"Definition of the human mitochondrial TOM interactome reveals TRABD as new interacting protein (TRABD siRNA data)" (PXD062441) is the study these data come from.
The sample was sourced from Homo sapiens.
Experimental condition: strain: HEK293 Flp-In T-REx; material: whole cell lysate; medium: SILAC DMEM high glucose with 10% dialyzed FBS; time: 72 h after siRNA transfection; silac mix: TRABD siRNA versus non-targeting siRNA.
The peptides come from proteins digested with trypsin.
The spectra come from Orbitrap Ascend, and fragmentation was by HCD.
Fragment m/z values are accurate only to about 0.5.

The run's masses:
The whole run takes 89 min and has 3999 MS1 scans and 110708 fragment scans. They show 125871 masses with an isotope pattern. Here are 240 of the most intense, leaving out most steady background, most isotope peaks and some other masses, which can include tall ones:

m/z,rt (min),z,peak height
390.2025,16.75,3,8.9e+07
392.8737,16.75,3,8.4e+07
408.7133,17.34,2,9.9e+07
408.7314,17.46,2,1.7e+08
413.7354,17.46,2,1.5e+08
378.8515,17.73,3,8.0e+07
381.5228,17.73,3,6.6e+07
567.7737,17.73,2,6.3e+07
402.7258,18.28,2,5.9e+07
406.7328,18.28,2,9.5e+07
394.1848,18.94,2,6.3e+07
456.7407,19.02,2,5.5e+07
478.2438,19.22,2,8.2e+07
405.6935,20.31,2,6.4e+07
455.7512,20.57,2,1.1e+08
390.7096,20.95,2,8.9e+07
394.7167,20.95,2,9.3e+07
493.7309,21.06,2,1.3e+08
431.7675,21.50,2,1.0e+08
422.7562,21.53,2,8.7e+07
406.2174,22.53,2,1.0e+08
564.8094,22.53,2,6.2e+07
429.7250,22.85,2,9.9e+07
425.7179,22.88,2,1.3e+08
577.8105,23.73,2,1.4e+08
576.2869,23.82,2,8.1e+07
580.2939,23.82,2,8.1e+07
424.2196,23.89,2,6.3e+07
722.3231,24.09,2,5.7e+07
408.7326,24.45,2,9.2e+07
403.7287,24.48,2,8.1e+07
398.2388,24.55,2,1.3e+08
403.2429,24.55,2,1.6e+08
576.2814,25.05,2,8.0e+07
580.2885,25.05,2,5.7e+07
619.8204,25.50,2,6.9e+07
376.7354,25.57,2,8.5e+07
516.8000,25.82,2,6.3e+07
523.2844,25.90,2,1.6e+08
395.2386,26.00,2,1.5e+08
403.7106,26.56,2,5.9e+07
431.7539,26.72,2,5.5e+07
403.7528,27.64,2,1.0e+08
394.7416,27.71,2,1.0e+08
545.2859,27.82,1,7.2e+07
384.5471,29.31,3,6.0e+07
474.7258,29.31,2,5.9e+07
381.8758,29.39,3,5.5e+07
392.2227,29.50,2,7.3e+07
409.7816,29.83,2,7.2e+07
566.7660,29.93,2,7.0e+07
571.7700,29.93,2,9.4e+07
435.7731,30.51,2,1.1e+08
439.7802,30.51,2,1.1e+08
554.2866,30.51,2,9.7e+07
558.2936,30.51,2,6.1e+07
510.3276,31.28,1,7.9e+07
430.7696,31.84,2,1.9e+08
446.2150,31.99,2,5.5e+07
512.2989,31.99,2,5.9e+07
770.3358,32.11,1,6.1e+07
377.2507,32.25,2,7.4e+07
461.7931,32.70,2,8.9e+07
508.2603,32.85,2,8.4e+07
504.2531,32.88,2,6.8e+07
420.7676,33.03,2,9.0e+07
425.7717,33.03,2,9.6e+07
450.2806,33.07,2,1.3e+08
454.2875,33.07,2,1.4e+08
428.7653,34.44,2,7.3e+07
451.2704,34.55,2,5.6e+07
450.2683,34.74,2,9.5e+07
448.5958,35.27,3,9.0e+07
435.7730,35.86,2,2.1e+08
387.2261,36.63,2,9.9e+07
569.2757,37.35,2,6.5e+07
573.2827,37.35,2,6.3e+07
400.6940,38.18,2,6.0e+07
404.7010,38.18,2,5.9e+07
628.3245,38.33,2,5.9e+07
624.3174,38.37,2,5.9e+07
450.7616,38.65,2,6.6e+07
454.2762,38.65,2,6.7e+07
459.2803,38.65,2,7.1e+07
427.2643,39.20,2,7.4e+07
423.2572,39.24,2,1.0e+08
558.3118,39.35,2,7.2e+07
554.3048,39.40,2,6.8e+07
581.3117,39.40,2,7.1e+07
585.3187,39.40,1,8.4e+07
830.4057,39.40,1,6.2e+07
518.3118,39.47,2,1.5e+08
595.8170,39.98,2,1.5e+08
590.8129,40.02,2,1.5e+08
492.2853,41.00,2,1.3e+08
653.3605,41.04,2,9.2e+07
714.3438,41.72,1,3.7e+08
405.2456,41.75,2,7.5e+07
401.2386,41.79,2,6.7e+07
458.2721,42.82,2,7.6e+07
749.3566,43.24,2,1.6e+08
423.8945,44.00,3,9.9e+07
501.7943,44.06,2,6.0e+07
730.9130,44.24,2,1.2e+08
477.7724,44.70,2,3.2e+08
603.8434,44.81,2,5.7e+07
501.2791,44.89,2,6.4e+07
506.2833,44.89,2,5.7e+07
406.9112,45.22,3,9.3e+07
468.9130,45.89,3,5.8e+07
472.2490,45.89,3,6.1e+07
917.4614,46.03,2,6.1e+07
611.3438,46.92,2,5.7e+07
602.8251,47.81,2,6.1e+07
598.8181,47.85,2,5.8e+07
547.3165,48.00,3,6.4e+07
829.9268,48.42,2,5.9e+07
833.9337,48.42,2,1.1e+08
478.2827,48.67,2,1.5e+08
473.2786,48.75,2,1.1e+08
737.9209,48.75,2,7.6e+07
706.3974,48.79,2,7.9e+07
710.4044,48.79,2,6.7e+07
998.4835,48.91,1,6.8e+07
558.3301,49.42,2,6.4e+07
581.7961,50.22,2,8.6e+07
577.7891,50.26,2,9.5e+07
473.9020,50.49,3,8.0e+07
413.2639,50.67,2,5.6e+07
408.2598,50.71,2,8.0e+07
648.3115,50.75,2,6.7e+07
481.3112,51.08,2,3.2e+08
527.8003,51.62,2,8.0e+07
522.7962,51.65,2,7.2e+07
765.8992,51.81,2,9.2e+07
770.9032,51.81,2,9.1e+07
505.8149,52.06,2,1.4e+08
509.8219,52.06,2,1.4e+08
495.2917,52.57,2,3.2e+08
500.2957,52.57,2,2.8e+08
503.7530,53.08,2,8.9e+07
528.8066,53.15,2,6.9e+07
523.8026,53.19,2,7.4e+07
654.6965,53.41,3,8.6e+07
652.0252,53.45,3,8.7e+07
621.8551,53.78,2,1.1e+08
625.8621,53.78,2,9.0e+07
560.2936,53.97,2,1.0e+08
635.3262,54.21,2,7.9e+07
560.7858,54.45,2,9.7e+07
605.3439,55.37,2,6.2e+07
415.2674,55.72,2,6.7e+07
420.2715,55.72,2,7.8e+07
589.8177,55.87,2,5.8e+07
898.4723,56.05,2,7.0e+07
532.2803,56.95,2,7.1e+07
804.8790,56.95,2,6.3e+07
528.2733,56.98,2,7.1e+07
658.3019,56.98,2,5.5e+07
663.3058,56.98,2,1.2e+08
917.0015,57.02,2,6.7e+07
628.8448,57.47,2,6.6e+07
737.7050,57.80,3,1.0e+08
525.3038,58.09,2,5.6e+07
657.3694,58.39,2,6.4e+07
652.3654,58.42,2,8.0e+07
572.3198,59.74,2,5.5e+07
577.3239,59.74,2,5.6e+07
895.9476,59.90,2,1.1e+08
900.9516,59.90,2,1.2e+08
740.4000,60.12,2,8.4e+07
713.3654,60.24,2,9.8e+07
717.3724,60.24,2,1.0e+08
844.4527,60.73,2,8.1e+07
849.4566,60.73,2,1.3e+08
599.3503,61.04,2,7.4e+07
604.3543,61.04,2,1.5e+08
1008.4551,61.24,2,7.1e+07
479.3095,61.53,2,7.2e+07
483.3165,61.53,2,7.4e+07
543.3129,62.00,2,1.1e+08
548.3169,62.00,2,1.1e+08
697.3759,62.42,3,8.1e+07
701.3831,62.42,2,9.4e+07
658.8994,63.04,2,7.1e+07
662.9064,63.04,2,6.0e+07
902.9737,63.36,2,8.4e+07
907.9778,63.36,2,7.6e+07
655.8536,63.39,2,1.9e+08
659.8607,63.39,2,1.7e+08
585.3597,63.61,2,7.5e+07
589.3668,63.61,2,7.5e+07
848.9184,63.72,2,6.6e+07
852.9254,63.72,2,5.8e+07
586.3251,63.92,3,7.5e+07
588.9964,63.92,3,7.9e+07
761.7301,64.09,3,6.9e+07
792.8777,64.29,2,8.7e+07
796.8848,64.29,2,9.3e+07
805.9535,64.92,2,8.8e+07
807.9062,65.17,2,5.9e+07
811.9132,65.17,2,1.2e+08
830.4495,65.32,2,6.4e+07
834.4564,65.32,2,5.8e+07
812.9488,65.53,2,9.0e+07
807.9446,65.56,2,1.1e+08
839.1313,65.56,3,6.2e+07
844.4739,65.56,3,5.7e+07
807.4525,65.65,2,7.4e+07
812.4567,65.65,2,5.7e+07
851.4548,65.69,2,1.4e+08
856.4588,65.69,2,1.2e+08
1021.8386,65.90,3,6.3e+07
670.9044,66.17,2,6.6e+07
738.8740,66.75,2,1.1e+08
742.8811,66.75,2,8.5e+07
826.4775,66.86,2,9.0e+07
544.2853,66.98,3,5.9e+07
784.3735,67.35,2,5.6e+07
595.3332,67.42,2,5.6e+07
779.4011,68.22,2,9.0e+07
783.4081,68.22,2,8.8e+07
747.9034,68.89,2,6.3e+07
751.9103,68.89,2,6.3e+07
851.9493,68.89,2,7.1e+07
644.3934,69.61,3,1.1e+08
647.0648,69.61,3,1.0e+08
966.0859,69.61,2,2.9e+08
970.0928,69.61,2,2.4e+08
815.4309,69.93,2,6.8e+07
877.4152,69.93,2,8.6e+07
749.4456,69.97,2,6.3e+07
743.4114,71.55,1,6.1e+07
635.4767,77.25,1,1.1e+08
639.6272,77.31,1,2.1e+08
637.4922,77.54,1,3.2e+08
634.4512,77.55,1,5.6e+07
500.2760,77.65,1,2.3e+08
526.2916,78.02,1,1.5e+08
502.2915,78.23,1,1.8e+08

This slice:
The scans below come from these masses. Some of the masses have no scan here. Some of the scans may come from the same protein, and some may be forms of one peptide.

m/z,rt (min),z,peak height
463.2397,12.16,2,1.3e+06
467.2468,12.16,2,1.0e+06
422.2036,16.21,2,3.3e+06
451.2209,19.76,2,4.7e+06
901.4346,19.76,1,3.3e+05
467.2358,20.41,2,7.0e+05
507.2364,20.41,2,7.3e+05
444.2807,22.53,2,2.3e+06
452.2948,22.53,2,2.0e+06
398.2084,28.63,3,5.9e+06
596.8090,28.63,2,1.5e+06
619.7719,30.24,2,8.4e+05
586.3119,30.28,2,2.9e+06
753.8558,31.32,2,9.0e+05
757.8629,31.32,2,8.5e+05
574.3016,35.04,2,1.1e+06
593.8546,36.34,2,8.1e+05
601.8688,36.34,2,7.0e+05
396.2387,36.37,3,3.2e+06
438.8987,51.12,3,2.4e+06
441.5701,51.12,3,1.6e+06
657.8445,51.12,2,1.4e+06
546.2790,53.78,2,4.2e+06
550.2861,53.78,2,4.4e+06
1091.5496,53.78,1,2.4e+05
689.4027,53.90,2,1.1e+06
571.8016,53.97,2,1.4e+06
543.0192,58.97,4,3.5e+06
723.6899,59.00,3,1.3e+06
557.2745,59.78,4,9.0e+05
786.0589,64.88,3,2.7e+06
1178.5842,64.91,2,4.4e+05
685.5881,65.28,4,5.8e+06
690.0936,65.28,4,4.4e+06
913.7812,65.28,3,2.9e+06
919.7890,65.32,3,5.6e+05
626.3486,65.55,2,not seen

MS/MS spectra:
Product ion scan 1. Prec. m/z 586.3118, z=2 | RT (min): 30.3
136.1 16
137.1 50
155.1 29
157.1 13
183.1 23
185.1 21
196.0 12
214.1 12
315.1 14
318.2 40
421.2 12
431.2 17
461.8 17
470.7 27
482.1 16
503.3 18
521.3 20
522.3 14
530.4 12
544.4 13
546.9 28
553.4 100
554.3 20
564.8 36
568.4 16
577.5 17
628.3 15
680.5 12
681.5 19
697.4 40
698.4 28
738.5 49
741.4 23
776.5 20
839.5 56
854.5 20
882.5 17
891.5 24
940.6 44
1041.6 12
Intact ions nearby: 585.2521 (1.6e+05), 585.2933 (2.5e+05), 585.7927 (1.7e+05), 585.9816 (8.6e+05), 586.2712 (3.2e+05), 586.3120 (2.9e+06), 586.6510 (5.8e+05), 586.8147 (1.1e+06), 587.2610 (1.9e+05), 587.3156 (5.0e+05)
Sequence: unknown

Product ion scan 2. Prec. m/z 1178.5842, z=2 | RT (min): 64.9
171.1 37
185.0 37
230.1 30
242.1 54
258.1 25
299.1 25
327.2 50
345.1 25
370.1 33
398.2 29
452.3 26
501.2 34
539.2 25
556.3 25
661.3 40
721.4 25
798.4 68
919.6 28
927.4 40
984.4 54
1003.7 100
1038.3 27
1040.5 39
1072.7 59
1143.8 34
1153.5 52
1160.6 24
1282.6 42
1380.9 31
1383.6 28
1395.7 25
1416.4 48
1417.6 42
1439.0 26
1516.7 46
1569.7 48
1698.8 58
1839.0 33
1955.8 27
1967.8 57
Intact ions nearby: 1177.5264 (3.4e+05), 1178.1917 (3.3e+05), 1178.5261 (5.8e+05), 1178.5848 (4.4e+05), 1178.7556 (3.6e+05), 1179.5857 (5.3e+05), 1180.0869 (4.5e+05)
Sequence: GIAFPTSISVNNC(+57.02)VC(+57.02)HFSPLK(+8.01)
Probability correct: 75%
Labelled peaks: 171.1 (b2); 242.1 (b3); 452.3 (y4); 984.4 (y17^2); 1383.6 (y11); 1569.7 (y13); 1967.8 (y17)

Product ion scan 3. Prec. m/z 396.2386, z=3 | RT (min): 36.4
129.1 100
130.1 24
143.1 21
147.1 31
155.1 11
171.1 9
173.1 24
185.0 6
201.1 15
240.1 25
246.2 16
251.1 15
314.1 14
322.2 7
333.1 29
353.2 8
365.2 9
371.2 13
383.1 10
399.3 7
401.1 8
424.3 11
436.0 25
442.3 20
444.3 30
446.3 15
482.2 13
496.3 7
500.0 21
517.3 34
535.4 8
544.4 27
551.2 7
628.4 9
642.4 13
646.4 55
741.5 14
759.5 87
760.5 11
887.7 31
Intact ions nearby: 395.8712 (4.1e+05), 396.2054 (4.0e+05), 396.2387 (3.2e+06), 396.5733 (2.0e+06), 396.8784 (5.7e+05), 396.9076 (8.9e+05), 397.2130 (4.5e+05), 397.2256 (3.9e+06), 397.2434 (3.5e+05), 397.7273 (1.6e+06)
Sequence: VAEKLEALSVK
Probability correct: 99%
Labelled peaks: 129.1 (y1-H2O); 143.1 (a2); 147.1 (y1); 171.1 (b2); 246.2 (y2); 333.1 (y3); 371.2 (b7^2 or y7-H2O^2); 444.3 (y8^2); 446.3 (y4); 500.0 (y9-H2O^2); 517.3 (y5); 535.4 (y10-H2O^2); 544.4 (y10^2); 628.4 (y6-H2O); 646.4 (y6); 741.5 (b7); 759.5 (y7); 760.5 (y7 isotope); 887.7 (y8)

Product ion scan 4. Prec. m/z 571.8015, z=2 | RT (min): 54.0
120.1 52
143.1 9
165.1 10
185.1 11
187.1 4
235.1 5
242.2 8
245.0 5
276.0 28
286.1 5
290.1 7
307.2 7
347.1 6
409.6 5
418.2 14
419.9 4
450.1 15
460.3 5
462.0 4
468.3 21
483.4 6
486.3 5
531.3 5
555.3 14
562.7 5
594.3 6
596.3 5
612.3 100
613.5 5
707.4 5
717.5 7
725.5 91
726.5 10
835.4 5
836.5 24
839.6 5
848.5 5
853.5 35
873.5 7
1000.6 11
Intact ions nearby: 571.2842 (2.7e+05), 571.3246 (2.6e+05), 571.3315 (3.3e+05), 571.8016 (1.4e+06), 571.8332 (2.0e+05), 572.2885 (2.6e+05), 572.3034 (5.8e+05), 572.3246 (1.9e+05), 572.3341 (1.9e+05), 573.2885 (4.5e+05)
Sequence: AAFQLGSPWR(+10.01)
Probability correct: 99%
Labelled peaks: 120.1 (F immonium); 143.1 (b2); 185.1 (y1); 290.1 (b3); 418.2 (b4); 450.1 (y3-H2O); 468.3 (y3); 531.3 (b5); 555.3 (y4); 594.3 (y5-H2O); 612.3 (y5); 613.5 (y5 isotope); 707.4 (y6-H2O); 725.5 (y6); 726.5 (y6 isotope); 835.4 (y7-H2O); 836.5 (y7-NH3); 853.5 (y7); 1000.6 (y8)

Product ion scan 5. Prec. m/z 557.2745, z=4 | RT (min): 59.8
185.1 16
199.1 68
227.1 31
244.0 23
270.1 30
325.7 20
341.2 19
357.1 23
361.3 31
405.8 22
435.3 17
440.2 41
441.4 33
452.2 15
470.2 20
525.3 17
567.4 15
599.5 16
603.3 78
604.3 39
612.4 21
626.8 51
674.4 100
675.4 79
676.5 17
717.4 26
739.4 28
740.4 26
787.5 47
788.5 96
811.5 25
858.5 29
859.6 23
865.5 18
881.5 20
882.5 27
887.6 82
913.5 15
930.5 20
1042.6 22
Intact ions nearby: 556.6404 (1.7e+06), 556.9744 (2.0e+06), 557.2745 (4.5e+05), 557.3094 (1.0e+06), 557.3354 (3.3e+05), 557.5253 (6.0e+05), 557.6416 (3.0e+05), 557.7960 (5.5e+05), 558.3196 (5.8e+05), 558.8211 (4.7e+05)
Sequence: (+57.02)-VAHSFNC(+57.02)TPIEGMLSHQLK
Probability correct: 30%
Next best: VAH(+57.02)SFNC(+57.02)TPIEGMLSHQLK, probability 10%
Labelled peaks (best match): 357.1 (b6^2); 452.2 (b4); 525.3 (y4); 599.5 (b5); 612.4 (y5); 626.8 (y11^2); 913.5 (y8); 1042.6 (y9)

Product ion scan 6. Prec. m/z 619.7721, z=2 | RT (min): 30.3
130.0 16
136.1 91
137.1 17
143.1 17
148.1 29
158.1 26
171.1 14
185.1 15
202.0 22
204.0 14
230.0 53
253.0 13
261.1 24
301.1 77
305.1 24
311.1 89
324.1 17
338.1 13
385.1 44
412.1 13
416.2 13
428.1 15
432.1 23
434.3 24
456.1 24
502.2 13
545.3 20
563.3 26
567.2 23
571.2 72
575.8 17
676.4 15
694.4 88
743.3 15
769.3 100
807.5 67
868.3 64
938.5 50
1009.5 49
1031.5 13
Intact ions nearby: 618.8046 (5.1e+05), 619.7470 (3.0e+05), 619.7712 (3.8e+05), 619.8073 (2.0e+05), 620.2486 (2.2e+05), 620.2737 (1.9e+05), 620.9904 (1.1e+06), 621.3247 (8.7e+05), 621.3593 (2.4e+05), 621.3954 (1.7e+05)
Sequence: (+57.02)-GDAMIMEETGK
Probability correct: 70%
Labelled peaks: 130.0 (y1-NH3); 202.0 (a2); 204.0 (y2); 230.0 (b2); 301.1 (b3); 305.1 (y3); 416.2 (y4-H2O); 432.1 (b4); 434.3 (y4); 545.3 (b5); 563.3 (y5); 676.4 (b6); 694.4 (y6); 807.5 (y7); 938.5 (y8); 1009.5 (y9)

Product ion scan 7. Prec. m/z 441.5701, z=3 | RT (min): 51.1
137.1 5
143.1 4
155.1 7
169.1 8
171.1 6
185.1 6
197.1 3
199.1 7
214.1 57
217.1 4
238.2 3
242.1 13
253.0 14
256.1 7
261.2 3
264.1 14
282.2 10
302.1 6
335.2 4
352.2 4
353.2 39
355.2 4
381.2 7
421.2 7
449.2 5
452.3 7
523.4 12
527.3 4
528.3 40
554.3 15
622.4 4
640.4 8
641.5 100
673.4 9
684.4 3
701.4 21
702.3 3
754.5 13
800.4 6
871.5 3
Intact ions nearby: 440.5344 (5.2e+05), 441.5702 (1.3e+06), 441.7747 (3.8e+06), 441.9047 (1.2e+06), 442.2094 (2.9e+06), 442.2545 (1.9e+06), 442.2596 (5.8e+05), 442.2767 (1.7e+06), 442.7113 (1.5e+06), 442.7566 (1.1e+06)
Sequence: DHPFGFVAVPTK(+8.01)
Probability correct: 99%
Labelled peaks: 137.1 (y1-H2O); 155.1 (y1); 238.2 (y2-H2O); 253.0 (b2); 256.1 (y2); 335.2 (y3-H2O); 353.2 (y3); 452.3 (y4); 523.4 (y5); 554.3 (b5); 622.4 (y6); 701.4 (b6); 702.3 (b6 isotope); 800.4 (b7); 871.5 (b8)

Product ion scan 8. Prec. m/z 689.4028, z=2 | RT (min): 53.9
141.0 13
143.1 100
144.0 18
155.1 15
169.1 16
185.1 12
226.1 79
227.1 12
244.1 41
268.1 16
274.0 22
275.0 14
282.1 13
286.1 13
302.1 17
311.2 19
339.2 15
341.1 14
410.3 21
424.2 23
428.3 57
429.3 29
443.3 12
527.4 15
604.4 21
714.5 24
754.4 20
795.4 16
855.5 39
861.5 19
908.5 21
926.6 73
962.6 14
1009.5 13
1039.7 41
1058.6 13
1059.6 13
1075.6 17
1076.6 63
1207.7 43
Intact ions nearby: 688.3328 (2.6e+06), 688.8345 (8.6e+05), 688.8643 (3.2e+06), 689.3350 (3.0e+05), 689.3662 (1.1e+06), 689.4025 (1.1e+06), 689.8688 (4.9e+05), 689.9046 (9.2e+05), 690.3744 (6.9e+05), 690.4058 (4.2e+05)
Sequence: LGPALATGNVVVMK(+8.01)
Probability correct: 99%
Labelled peaks: 143.1 (a2); 155.1 (y1); 268.1 (b3); 286.1 (y2); 311.2 (a4); 339.2 (b4); 424.2 (a5); 428.3 (y8^2); 604.4 (y12^2); 754.4 (y7); 795.4 (b9); 855.5 (y8); 908.5 (y9-H2O); 926.6 (y9); 1039.7 (y10); 1075.6 (b12-NH3); 1207.7 (y12)

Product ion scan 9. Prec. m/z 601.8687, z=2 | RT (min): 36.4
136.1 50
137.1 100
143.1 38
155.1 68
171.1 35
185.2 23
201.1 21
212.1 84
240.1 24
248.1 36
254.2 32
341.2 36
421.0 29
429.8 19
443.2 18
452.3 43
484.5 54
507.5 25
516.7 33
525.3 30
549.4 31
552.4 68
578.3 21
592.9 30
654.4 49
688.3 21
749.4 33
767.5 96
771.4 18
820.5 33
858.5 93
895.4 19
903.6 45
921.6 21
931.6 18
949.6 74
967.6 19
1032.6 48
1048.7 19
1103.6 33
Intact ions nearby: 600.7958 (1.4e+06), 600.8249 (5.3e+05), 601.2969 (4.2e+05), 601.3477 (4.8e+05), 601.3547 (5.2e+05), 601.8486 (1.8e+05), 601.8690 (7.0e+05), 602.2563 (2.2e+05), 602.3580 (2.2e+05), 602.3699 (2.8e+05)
Relative to scan 3, this peptide measures about 16.03 Da heavier. The peaks in common include scan 3's b2. Shifted by that mass, divided by the ion's charge: scan 3's y8 to 903.6, y8^2 to 452.3, y10^2 to 552.4.
Sequence: VAEK(+8.01)LEALSVK(+8.01)
Probability correct: 99%
Labelled peaks: 137.1 (y1-H2O); 143.1 (a2); 155.1 (y1); 171.1 (b2); 254.2 (y2); 341.2 (y3); 443.2 (y8-H2O^2); 452.3 (y8^2); 516.7 (y9^2); 525.3 (y5); 549.4 (b5); 552.4 (y10^2); 592.9 (p-H2O^2); 654.4 (y6); 749.4 (b7); 767.5 (y7); 903.6 (y8); 921.6 (a9); 931.6 (b9-H2O); 949.6 (b9); 1032.6 (y9); 1048.7 (b10); 1103.6 (y10)

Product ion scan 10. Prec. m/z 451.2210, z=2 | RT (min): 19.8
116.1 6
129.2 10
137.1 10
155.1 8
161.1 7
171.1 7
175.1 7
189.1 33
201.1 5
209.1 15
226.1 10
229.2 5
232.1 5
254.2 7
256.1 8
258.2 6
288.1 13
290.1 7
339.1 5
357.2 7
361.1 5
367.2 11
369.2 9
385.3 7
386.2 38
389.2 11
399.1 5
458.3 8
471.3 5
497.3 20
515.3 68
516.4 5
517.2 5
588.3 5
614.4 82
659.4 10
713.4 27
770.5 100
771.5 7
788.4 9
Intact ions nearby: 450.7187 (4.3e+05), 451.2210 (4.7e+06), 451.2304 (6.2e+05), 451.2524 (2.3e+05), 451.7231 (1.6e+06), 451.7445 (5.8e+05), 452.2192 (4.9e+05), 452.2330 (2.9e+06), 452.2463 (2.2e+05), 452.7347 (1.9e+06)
Sequence: MGVVEC(+57.02)AK(+8.01)
Probability correct: 99%
Labelled peaks: 137.1 (y1-H2O); 155.1 (y1); 161.1 (a2); 171.1 (b2-H2O); 189.1 (b2); 209.1 (y2-NH3); 226.1 (y2); 258.2 (y4^2); 288.1 (b3); 357.2 (y6^2); 369.2 (b4-H2O or y3-NH3); 386.2 (y3); 497.3 (y4-H2O); 515.3 (y4); 614.4 (y5); 713.4 (y6); 770.5 (y7); 771.5 (y7 isotope)

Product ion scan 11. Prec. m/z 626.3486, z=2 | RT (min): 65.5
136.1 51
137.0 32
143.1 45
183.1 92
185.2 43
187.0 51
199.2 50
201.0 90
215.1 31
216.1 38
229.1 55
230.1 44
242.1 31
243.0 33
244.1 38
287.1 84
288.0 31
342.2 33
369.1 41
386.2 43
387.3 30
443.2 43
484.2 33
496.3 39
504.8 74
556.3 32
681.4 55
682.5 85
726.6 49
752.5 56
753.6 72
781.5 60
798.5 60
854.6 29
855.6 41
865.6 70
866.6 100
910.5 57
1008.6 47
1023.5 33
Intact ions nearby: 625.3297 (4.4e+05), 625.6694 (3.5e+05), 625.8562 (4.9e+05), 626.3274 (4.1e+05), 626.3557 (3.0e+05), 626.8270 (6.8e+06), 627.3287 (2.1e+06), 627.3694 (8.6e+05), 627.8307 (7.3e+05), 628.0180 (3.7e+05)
Sequence: DLLEVADVLEK(+8.01)
Probability correct: 99%
Labelled peaks: 201.0 (a2); 229.1 (b2); 342.2 (b3); 496.3 (y4); 682.5 (y6); 781.5 (y7); 855.6 (b8); 910.5 (y8); 1023.5 (y9)

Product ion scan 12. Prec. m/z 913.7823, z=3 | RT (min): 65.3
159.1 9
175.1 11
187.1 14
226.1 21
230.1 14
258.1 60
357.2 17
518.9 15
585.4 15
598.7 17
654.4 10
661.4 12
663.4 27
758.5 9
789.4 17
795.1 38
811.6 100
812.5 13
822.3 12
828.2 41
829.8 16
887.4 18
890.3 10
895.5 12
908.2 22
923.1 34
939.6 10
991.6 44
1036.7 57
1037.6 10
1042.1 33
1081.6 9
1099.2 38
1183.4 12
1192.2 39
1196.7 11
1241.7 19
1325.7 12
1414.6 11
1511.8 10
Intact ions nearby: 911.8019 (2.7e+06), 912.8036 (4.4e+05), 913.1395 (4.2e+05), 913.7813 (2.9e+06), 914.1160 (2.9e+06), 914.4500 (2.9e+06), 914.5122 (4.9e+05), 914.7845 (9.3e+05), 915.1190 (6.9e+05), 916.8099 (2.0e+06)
Sequence: AWVWNTHADFADEC(+57.02)PKPELLAIR
Probability correct: 99%
Labelled peaks: 159.1 (W immonium); 175.1 (y1); 230.1 (a2); 258.1 (b2); 357.2 (b3); 518.9 (y9^2); 585.4 (y5); 654.4 (y11-H2O^2); 661.4 (y17^3); 663.4 (y11^2); 758.5 (b6); 795.1 (y20^3); 811.6 (y7); 812.5 (y7 isotope); 828.2 (y21^3); 829.8 (y14^2); 887.4 (y15^2); 890.3 (y22^3); 895.5 (b7); 908.2 (p-H2O^3); 923.1 (y16^2); 939.6 (y8); 991.6 (y17^2); 1036.7 (y9); 1037.6 (y9 isotope); 1042.1 (y18^2); 1081.6 (b9); 1099.2 (y19^2); 1192.2 (y20^2); 1196.7 (y10); 1241.7 (y21^2); 1325.7 (y11); 1414.6 (b12); 1511.8 (y13)

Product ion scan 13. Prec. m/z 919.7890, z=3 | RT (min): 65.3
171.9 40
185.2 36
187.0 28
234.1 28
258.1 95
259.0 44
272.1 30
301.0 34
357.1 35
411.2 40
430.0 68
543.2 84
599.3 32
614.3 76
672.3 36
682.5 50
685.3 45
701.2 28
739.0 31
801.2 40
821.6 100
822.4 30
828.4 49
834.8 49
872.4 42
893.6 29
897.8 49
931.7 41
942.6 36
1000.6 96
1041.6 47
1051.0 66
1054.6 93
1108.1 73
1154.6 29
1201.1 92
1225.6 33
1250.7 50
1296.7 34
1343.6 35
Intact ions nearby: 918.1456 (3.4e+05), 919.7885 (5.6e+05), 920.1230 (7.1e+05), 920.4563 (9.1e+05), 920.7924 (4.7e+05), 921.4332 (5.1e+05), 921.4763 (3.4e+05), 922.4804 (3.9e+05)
Against scan 12, the neutral mass is about 18.02 Da heavier. Shared peaks include that scan's b2 and b3. Moved by the same mass, divided by the ion's charge: scan 12's y9 to 1054.6, y11^2 to 672.3, y17^2 to 1000.6, y18^2 to 1051.0, y19^2 to 1108.1.
Sequence: AWVWNTHADFADEC(+57.02)PK(+8.01)PELLAIR(+10.01)
Probability correct: 90%
Labelled peaks: 185.2 (y1); 258.1 (b2); 357.1 (b3); 411.2 (y7^2); 543.2 (b4); 672.3 (y11^2); 701.2 (y18^3); 739.0 (y19^3); 801.2 (y20^3); 821.6 (y7); 822.4 (y7 isotope); 1000.6 (y17^2); 1051.0 (y18^2); 1054.6 (y9); 1108.1 (y19^2); 1201.1 (y20^2); 1250.7 (y21^2); 1343.6 (y22^2 or y11)

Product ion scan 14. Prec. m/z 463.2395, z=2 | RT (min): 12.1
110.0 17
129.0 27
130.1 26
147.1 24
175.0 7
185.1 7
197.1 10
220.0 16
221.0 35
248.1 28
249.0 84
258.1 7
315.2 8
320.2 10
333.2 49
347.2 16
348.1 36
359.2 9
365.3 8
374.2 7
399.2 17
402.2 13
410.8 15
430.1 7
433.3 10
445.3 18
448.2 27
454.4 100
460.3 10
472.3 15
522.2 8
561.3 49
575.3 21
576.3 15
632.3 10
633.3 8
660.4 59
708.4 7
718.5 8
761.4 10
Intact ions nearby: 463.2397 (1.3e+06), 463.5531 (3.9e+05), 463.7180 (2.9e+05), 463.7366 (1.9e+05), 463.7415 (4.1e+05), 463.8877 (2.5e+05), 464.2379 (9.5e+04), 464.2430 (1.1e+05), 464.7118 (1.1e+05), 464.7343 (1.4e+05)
Sequence: QHVIDGEK
Probability correct: 99%
Labelled peaks: 110.0 (H immonium); 129.0 (y1-H2O); 147.1 (y1); 248.1 (b2-H2O); 249.0 (b2-NH3); 258.1 (y2-H2O); 315.2 (y3-H2O); 333.2 (y3); 347.2 (b3-H2O); 348.1 (b3-NH3); 365.3 (b3); 399.2 (y7^2); 430.1 (y4-H2O); 448.2 (y4); 454.4 (p-H2O^2); 460.3 (b4-H2O); 561.3 (y5); 575.3 (b5-H2O); 632.3 (b6-H2O); 660.4 (y6); 761.4 (b7-H2O)

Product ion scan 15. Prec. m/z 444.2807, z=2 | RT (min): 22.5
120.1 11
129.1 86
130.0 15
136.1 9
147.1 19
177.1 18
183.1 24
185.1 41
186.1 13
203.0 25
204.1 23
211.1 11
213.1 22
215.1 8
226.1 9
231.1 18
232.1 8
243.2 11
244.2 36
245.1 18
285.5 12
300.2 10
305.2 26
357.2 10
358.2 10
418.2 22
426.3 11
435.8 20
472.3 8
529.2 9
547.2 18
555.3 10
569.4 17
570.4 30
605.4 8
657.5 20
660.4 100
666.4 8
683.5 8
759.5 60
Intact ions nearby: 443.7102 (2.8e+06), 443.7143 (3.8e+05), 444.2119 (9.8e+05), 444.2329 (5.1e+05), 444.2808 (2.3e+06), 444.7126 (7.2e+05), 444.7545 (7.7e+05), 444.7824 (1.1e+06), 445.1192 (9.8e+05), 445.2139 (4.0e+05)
Sequence: KVLELTGK
Probability correct: 99%
Labelled peaks: 129.1 (y1-H2O); 147.1 (y1); 204.1 (y2); 211.1 (b2-NH3); 305.2 (y3); 418.2 (y4); 547.2 (y5); 555.3 (a5); 660.4 (y6); 666.4 (b6-H2O); 759.5 (y7)

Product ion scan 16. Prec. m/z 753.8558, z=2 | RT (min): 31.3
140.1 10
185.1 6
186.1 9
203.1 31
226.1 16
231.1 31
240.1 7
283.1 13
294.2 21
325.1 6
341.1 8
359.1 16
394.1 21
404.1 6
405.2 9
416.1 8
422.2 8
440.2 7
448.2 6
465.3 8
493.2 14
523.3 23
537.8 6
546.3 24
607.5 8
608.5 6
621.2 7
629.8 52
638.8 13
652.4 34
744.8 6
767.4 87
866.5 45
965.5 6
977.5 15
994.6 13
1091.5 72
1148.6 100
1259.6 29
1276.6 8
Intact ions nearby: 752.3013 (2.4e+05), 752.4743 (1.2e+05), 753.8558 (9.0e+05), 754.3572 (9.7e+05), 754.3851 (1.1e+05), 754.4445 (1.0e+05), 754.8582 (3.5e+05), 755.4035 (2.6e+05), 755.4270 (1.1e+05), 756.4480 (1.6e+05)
Sequence: TEQGPQVDETQFK
Probability correct: 99%
Labelled peaks: 203.1 (a2); 231.1 (b2); 294.2 (y2); 341.1 (b3-H2O); 359.1 (b3); 405.2 (y3-NH3); 416.1 (b4); 422.2 (y3); 523.3 (y4); 546.3 (y9^2); 629.8 (y11-H2O^2); 638.8 (y11^2); 652.4 (y5); 744.8 (p-H2O^2); 767.4 (y6); 866.5 (y7); 977.5 (y8-NH3); 994.6 (y8); 1091.5 (y9); 1148.6 (y10); 1259.6 (y11-NH3); 1276.6 (y11)

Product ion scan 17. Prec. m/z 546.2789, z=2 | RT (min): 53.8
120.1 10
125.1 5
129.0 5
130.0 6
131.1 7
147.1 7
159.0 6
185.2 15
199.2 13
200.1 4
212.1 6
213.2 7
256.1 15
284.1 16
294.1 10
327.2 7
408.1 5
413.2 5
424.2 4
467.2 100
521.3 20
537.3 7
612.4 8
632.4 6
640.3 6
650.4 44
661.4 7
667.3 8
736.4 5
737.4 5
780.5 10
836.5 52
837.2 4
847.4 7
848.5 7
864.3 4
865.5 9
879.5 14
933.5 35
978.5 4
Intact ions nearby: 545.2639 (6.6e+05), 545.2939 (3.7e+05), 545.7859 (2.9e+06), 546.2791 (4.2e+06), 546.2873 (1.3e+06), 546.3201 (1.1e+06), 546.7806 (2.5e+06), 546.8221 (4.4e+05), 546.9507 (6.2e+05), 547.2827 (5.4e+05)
Sequence: GTPWEGGLFK
Probability correct: 99%
Labelled peaks: 120.1 (F immonium); 129.0 (y1-H2O); 130.0 (y1-NH3); 131.1 (a2); 147.1 (y1); 256.1 (b3); 294.1 (y2); 424.2 (b4-H2O); 467.2 (y8^2); 521.3 (y5); 537.3 (p-H2O^2); 632.4 (y6-H2O); 650.4 (y6); 667.3 (b7-H2O); 780.5 (b8-H2O); 836.5 (y7); 933.5 (y8)

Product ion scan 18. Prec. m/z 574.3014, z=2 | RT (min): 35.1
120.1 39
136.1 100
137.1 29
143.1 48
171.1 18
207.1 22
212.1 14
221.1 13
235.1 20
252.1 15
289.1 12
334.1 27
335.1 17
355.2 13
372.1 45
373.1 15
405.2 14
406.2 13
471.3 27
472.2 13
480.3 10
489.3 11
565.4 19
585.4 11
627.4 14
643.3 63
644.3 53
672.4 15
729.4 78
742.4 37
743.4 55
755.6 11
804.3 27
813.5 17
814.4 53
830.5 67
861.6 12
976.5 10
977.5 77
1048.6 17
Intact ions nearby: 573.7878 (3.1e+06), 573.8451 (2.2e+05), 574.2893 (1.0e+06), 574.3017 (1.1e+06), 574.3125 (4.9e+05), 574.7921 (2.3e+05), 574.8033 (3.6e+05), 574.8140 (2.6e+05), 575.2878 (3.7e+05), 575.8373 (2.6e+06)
Sequence: VAFTGSTEIGR(+10.01)
Probability correct: 99%
Labelled peaks: 120.1 (F immonium); 143.1 (a2); 171.1 (b2); 355.2 (y3); 480.3 (y9-H2O^2); 489.3 (y9^2); 565.4 (p-H2O^2); 585.4 (y5); 672.4 (y6); 729.4 (y7); 813.5 (y8-NH3); 830.5 (y8); 977.5 (y9); 1048.6 (y10)

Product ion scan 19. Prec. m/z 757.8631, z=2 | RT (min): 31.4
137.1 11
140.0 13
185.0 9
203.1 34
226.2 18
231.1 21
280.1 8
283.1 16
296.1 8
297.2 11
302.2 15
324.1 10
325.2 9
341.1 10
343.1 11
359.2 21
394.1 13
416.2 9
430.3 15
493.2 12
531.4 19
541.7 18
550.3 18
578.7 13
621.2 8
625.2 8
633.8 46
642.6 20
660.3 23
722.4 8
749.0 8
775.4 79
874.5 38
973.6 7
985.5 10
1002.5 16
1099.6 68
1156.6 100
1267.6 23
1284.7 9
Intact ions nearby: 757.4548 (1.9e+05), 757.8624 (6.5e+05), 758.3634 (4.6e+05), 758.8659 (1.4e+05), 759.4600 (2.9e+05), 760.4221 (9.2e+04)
Relative to scan 16, this peptide measures about 8.01 Da heavier. Shared peaks include that scan's b2, b3 and b4. Shifted by that mass: that scan's y2 to 302.2, y3 to 430.3, y4 to 531.4, y5 to 660.3, y6 to 775.4.
Sequence: TEQGPQVDETQFK(+8.01)
Probability correct: 99%
Labelled peaks: 137.1 (y1-H2O); 203.1 (a2); 231.1 (b2); 302.2 (y2); 341.1 (b3-H2O); 359.2 (b3); 416.2 (b4); 430.3 (y3); 531.4 (y4); 550.3 (y9^2); 578.7 (y10^2); 633.8 (y11-H2O^2); 660.3 (y5); 722.4 (b7-H2O); 749.0 (p-H2O^2); 775.4 (y6); 874.5 (y7); 985.5 (y8-NH3); 1002.5 (y8); 1099.6 (y9); 1156.6 (y10); 1267.6 (y11-NH3); 1284.7 (y11)

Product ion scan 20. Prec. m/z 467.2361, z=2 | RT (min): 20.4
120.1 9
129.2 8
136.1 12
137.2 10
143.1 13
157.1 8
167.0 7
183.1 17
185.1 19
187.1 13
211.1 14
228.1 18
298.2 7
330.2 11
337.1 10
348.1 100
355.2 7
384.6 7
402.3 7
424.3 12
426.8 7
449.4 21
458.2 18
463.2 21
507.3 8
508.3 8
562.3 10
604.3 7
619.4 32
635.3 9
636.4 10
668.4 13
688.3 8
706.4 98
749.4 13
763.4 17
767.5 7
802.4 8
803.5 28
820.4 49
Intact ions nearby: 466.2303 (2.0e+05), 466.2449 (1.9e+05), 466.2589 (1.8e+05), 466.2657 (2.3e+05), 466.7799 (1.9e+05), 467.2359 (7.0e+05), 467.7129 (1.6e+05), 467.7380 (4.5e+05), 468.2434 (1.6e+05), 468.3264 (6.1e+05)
Sequence: LNSGVDYR(+10.01)
Probability correct: 99%
Labelled peaks: 136.1 (Y immonium); 167.0 (y1-H2O); 185.1 (y1); 211.1 (b2-NH3); 228.1 (b2); 298.2 (b3-NH3); 330.2 (y2-H2O); 348.1 (y2); 355.2 (b4-NH3); 458.2 (p-H2O^2); 463.2 (y3); 562.3 (y4); 619.4 (y5); 688.3 (y6-H2O); 706.4 (y6); 749.4 (b7); 802.4 (y7-H2O); 803.5 (y7-NH3); 820.4 (y7)

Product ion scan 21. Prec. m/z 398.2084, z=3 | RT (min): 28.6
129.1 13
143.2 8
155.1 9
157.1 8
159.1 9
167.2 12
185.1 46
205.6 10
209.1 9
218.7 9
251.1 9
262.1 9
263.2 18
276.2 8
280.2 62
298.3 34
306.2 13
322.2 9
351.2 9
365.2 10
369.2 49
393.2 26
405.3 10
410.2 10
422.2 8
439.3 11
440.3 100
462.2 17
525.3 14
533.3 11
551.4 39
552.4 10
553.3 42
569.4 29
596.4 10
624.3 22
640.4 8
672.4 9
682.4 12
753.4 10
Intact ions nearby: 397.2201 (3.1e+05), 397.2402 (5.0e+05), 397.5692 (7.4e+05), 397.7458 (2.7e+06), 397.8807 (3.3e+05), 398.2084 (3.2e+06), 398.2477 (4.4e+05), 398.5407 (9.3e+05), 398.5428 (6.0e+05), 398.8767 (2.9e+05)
Sequence: AAHLC(+57.02)AEAALR(+10.01)
Probability correct: 99%
Labelled peaks: 143.2 (b2); 167.2 (y1-H2O); 185.1 (y1); 262.1 (b3-H2O); 280.2 (b3); 298.3 (y2); 351.2 (y9^3 or y3-H2O); 365.2 (a4); 369.2 (y3); 393.2 (b4); 439.3 (b9-H2O^2); 440.3 (y4); 553.3 (b5); 569.4 (y5); 624.3 (b6); 640.4 (y6); 753.4 (b7)

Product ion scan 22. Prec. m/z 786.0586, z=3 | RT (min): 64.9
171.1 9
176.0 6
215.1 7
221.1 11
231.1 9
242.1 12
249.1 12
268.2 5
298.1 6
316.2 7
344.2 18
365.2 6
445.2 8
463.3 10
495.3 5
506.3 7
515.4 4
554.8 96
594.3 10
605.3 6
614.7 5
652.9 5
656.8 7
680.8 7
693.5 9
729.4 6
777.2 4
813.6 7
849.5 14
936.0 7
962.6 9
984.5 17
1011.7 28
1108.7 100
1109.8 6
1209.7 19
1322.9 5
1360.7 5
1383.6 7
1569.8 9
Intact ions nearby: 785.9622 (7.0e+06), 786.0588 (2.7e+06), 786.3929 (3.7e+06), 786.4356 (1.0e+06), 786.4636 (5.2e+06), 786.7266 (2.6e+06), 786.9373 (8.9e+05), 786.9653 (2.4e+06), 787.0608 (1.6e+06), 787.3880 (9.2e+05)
Sequence: GIAFPTSISVNNC(+57.02)VC(+57.02)HFSPLK(+8.01)
Probability correct: 90%
Labelled peaks: 171.1 (b2); 242.1 (b3); 268.2 (y2); 365.2 (y3); 495.3 (y12^3); 656.8 (y17^3); 729.4 (y19^3); 936.0 (y16^2); 984.5 (y17^2); 1383.6 (y11); 1569.8 (y13)

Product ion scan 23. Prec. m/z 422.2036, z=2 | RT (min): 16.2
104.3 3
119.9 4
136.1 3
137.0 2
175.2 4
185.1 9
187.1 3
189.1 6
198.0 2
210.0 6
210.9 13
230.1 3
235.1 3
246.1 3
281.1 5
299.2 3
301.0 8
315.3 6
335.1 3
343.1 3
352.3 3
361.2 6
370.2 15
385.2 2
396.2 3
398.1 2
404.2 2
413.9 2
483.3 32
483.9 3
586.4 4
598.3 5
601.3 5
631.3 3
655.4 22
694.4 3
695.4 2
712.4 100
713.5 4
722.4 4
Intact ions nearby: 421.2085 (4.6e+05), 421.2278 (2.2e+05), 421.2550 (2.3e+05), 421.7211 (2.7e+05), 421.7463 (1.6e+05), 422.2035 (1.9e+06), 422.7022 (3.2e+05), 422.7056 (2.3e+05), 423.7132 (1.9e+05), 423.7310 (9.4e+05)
Sequence: MGGDIANR(+10.01)
Probability correct: 99%
Labelled peaks: 185.1 (y1); 189.1 (b2); 246.1 (b3); 299.2 (y2); 343.1 (b4-H2O); 361.2 (b4); 370.2 (y3); 483.3 (y4); 598.3 (y5); 655.4 (y6); 694.4 (y7-H2O); 712.4 (y7); 713.5 (y7 isotope)

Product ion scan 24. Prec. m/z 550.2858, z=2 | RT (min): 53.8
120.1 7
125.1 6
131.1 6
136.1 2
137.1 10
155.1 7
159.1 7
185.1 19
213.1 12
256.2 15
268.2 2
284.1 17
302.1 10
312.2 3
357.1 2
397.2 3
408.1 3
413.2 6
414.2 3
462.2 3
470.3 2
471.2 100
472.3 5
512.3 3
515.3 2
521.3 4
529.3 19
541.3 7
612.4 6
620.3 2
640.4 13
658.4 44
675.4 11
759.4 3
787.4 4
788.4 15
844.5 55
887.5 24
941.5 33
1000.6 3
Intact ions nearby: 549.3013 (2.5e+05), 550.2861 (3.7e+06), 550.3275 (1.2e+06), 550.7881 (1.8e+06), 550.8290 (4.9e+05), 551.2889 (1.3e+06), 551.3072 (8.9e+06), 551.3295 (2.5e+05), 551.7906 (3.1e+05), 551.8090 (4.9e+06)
Against scan 17, the neutral mass is about 8.01 Da heavier. Shared peaks include that scan's b3. Moved by the same mass: scan 17's y1 to 155.1, y2 to 302.1, y5 to 529.3, y6 to 658.4, y7 to 844.5.
Sequence: GTPWEGGLFK(+8.01)
Probability correct: 99%
Labelled peaks: 120.1 (F immonium); 131.1 (a2); 137.1 (y1-H2O); 155.1 (y1); 256.2 (b3); 284.1 (y2-H2O); 302.1 (y2); 397.2 (y3-H2O); 462.2 (y8-H2O^2); 471.2 (y8^2); 472.3 (y4); 512.3 (y5-NH3); 529.3 (y5); 541.3 (p-H2O^2); 640.4 (y6-H2O); 658.4 (y6); 844.5 (y7); 941.5 (y8)

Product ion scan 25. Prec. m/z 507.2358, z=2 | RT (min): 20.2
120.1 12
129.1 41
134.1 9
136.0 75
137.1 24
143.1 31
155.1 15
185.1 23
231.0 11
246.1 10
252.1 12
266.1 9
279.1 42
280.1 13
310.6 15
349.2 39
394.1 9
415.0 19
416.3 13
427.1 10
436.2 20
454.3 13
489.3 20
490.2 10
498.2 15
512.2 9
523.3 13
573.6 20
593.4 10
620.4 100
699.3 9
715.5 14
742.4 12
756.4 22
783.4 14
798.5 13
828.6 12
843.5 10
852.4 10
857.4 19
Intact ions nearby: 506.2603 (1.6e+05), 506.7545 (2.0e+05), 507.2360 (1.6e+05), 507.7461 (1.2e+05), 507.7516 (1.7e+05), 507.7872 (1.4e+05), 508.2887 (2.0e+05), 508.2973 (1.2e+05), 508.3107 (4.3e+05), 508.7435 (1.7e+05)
Sequence: DDYPSSPPK(+8.01)
Probability correct: 99%
Labelled peaks: 136.0 (Y immonium); 155.1 (y1); 231.0 (b2); 252.1 (y2); 310.6 (y6^2); 349.2 (y3); 394.1 (b3); 436.2 (y4); 498.2 (p-H2O^2); 523.3 (y5); 620.4 (y6); 783.4 (y7)

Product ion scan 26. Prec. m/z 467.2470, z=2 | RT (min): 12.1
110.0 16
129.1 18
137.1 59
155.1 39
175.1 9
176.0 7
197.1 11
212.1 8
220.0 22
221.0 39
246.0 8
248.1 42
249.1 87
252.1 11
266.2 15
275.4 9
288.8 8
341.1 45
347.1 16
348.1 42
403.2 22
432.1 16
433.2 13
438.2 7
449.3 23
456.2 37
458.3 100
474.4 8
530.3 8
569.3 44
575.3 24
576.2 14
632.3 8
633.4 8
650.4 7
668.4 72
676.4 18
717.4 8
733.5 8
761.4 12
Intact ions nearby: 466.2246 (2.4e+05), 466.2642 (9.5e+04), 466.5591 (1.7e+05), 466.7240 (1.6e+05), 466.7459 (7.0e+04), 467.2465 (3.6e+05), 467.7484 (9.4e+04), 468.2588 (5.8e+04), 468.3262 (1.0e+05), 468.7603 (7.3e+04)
Relative to scan 14, the neutral mass is about 8.01 Da heavier. Shifted by that mass: scan 14's y1 to 155.1, y3 to 341.1, y4 to 456.2, y5 to 569.3, y6 to 668.4.
Sequence: QHVIDGEK(+8.01)
Probability correct: 99%
Labelled peaks: 110.0 (H immonium); 137.1 (y1-H2O); 155.1 (y1); 248.1 (b2-H2O); 249.1 (b2-NH3); 266.2 (b2); 341.1 (y3); 347.1 (b3-H2O); 348.1 (b3-NH3); 403.2 (y7^2); 438.2 (y4-H2O); 456.2 (y4); 458.3 (p-H2O^2); 569.3 (y5); 575.3 (b5-H2O); 632.3 (b6-H2O); 668.4 (y6); 761.4 (b7-H2O)

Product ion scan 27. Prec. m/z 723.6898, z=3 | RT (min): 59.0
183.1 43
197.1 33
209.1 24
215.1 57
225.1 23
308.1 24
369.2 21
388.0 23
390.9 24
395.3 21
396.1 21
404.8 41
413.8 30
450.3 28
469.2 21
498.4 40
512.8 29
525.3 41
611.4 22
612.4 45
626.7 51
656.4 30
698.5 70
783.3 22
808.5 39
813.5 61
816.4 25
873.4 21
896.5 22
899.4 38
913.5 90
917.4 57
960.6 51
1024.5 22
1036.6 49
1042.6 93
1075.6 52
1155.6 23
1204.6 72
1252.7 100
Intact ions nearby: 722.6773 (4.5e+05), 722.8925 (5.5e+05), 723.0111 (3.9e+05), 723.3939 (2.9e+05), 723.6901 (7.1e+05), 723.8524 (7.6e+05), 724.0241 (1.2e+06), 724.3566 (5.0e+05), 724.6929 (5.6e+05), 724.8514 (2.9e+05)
Sequence: VAHSFNC(+57.02)TPIEGMLSHQLK
Probability correct: 99%
Labelled peaks: 308.1 (b3); 395.3 (b4); 450.3 (b8-H2O^2); 512.8 (y9-H2O^2); 525.3 (y4); 612.4 (y5); 626.7 (y11^2); 656.4 (b6); 816.4 (b7); 896.5 (y8-NH3); 899.4 (b8-H2O); 913.5 (y8); 917.4 (b8); 1042.6 (y9); 1155.6 (y10); 1252.7 (y11)

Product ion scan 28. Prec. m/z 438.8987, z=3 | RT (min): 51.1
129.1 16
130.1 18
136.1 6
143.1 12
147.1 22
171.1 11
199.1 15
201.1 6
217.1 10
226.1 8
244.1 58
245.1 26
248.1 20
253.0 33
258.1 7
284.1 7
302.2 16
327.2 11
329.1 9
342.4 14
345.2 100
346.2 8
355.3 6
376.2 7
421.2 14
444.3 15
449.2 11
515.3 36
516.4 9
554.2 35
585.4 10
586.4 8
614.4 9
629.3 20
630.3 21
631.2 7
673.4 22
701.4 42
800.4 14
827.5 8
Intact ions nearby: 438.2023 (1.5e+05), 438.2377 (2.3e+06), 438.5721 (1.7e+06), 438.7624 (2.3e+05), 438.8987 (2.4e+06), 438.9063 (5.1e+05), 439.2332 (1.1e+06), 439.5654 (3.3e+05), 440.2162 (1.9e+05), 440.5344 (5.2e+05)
Compared with scan 7, this peptide measures about 8.01 Da lighter. The peaks in common include scan 7's b2, b5, b6 and b7. Moved by the same mass: scan 7's y1 to 147.1, y2 to 248.1, y3 to 345.2, y4 to 444.3, y5 to 515.3.
Sequence: DHPFGFVAVPTK
Probability correct: 99%
Labelled peaks: 129.1 (y1-H2O); 130.1 (y1-NH3); 147.1 (y1); 248.1 (y2); 253.0 (b2); 258.1 (y5^2); 327.2 (y3-H2O); 345.2 (y3); 444.3 (y4); 515.3 (y5); 516.4 (y5 isotope); 554.2 (b5); 614.4 (y6); 701.4 (b6); 800.4 (b7)

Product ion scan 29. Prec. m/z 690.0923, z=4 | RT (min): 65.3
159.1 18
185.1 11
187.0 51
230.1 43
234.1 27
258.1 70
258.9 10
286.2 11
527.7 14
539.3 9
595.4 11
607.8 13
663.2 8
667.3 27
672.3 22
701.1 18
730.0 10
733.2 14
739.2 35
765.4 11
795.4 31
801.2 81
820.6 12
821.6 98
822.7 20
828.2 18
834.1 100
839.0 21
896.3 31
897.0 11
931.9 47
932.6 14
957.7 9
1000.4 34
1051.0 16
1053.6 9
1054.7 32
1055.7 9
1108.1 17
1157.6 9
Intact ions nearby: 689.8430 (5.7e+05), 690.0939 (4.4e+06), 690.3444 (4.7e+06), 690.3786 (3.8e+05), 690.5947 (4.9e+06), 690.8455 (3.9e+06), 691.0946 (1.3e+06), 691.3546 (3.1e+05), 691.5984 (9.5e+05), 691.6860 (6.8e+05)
Same neutral mass as scan 13, in a different charge state and at about the same time. The peaks in common include scan 13's y9, y11^2, y17^2, y18^2, y18^3, y19^2, y19^3 and y20^3.
Sequence: AWVWNTHADFADEC(+57.02)PK(+8.01)PELLAIR(+10.01)
Probability correct: 99%
Labelled peaks: 159.1 (W immonium); 185.1 (y1); 230.1 (a2); 258.1 (b2); 595.4 (y5); 607.8 (y10^2); 672.3 (y11^2); 701.1 (y18^3); 730.0 (y12^2); 739.2 (y19^3); 765.4 (y13^2); 801.2 (y20^3); 821.6 (y7); 822.7 (y7 isotope); 834.1 (y21^3); 839.0 (y14^2); 896.3 (y15^2 or y22^3); 931.9 (y16^2); 957.7 (y8); 1000.4 (y17^2); 1051.0 (y18^2); 1054.7 (y9); 1055.7 (y9 isotope); 1108.1 (y19^2)

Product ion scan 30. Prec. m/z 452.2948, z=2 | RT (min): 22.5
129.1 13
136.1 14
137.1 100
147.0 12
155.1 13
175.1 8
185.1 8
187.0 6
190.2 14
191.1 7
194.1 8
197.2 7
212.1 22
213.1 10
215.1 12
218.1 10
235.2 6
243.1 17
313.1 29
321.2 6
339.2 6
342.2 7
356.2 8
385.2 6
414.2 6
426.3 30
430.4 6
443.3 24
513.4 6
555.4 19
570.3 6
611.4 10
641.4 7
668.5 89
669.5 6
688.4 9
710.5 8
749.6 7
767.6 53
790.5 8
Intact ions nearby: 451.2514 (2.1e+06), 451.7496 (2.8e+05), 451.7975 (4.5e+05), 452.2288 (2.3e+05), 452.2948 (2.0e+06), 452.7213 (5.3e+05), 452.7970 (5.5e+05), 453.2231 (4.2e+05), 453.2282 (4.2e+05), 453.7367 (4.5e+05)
Sequence: K(+8.01)VLELTGK(+8.01)
Probability correct: 99%
Labelled peaks: 137.1 (y1-H2O); 155.1 (y1); 194.1 (y2-H2O); 212.1 (y2); 218.1 (b2-H2O); 313.1 (y3); 321.2 (a3); 426.3 (y4); 443.3 (p-H2O^2); 555.4 (y5); 668.5 (y6); 669.5 (y6 isotope); 767.6 (y7)

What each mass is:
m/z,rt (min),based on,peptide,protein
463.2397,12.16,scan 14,QHVIDGEK,PA2G4
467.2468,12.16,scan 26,QHVIDGEK(+8.01),PA2G4
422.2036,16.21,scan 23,MGGDIANR(+10.01),PA2G4
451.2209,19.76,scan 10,MGVVEC(+57.02)AK(+8.01),PA2G4
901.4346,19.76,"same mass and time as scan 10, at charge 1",MGVVEC(+57.02)AK(+8.01),PA2G4
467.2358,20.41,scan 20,LNSGVDYR(+10.01),LSM6
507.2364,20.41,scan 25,DDYPSSPPK(+8.01),UBE2I
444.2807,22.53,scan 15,KVLELTGK,GATD3
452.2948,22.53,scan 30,K(+8.01)VLELTGK(+8.01),GATD3
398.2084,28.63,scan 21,AAHLC(+57.02)AEAALR(+10.01),PA2G4
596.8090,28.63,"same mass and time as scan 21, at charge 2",AAHLC(+57.02)AEAALR(+10.01),PA2G4
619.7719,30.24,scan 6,(+57.02)-GDAMIMEETGK (uncertain),"PA2G4, if the peptide is right"
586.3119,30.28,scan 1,unlabelled,-
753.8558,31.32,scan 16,TEQGPQVDETQFK,ALDH2
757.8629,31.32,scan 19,TEQGPQVDETQFK(+8.01),ALDH2
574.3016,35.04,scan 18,VAFTGSTEIGR(+10.01),ALDH2
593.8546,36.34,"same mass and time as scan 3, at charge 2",VAEKLEALSVK,RANBP1
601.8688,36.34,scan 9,VAEK(+8.01)LEALSVK(+8.01),RANBP1
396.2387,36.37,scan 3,VAEKLEALSVK,RANBP1
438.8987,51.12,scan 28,DHPFGFVAVPTK,UBE2I
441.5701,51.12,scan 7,DHPFGFVAVPTK(+8.01),UBE2I
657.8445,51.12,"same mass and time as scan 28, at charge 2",DHPFGFVAVPTK,UBE2I
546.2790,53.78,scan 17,GTPWEGGLFK,UBE2I
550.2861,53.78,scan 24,GTPWEGGLFK(+8.01),UBE2I
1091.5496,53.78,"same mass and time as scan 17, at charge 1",GTPWEGGLFK,UBE2I
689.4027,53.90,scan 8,LGPALATGNVVVMK(+8.01),ALDH2
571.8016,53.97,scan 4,AAFQLGSPWR(+10.01),ALDH2
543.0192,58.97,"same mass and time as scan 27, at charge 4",VAHSFNC(+57.02)TPIEGMLSHQLK,PA2G4
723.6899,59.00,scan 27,VAHSFNC(+57.02)TPIEGMLSHQLK,PA2G4
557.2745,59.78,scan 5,(+57.02)-VAHSFNC(+57.02)TPIEGMLSHQLK (only a guess),"PA2G4, if the peptide is right"
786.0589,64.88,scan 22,GIAFPTSISVNNC(+57.02)VC(+57.02)HFSPLK(+8.01),PA2G4
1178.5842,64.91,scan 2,GIAFPTSISVNNC(+57.02)VC(+57.02)HFSPLK(+8.01) (uncertain),"PA2G4, if the peptide is right"
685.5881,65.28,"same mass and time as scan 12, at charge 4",AWVWNTHADFADEC(+57.02)PKPELLAIR,RANBP1
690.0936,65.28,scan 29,AWVWNTHADFADEC(+57.02)PK(+8.01)PELLAIR(+10.01),RANBP1
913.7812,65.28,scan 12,AWVWNTHADFADEC(+57.02)PKPELLAIR,RANBP1
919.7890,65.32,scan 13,AWVWNTHADFADEC(+57.02)PK(+8.01)PELLAIR(+10.01),RANBP1
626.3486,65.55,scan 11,DLLEVADVLEK(+8.01),GRPEL1

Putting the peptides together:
- Scans 3, 9, 12, 13 and 29: 2 peptides of Ran-specific GTPase-activating protein (RANBP1, P43487). These scans cover residues 119-141 and 180-190 of its 201 residues.
- Scans 4, 8, 16, 18 and 19: 4 peptides of Aldehyde dehydrogenase, mitochondrial (ALDH2, P05091). These scans cover residues 85-94, 196-209, 258-268 and 356-368 of its 517 residues.
- Scans 7, 17, 24, 25 and 28: 3 peptides of SUMO-conjugating enzyme UBC9 (UBE2I, P63279). These scans cover residues 19-30, 50-59 and 66-74 of its 158 residues.
- Scans 10, 14, 21, 22, 23, 26 and 27: 6 peptides of Proliferation-associated protein 2G4 (PA2G4, Q9UQ80). These scans cover residues 23-30, 73-93, 145-155, 173-199 and 291-298 of its 394 residues. Scans 2, 5 and 6 may belong here too.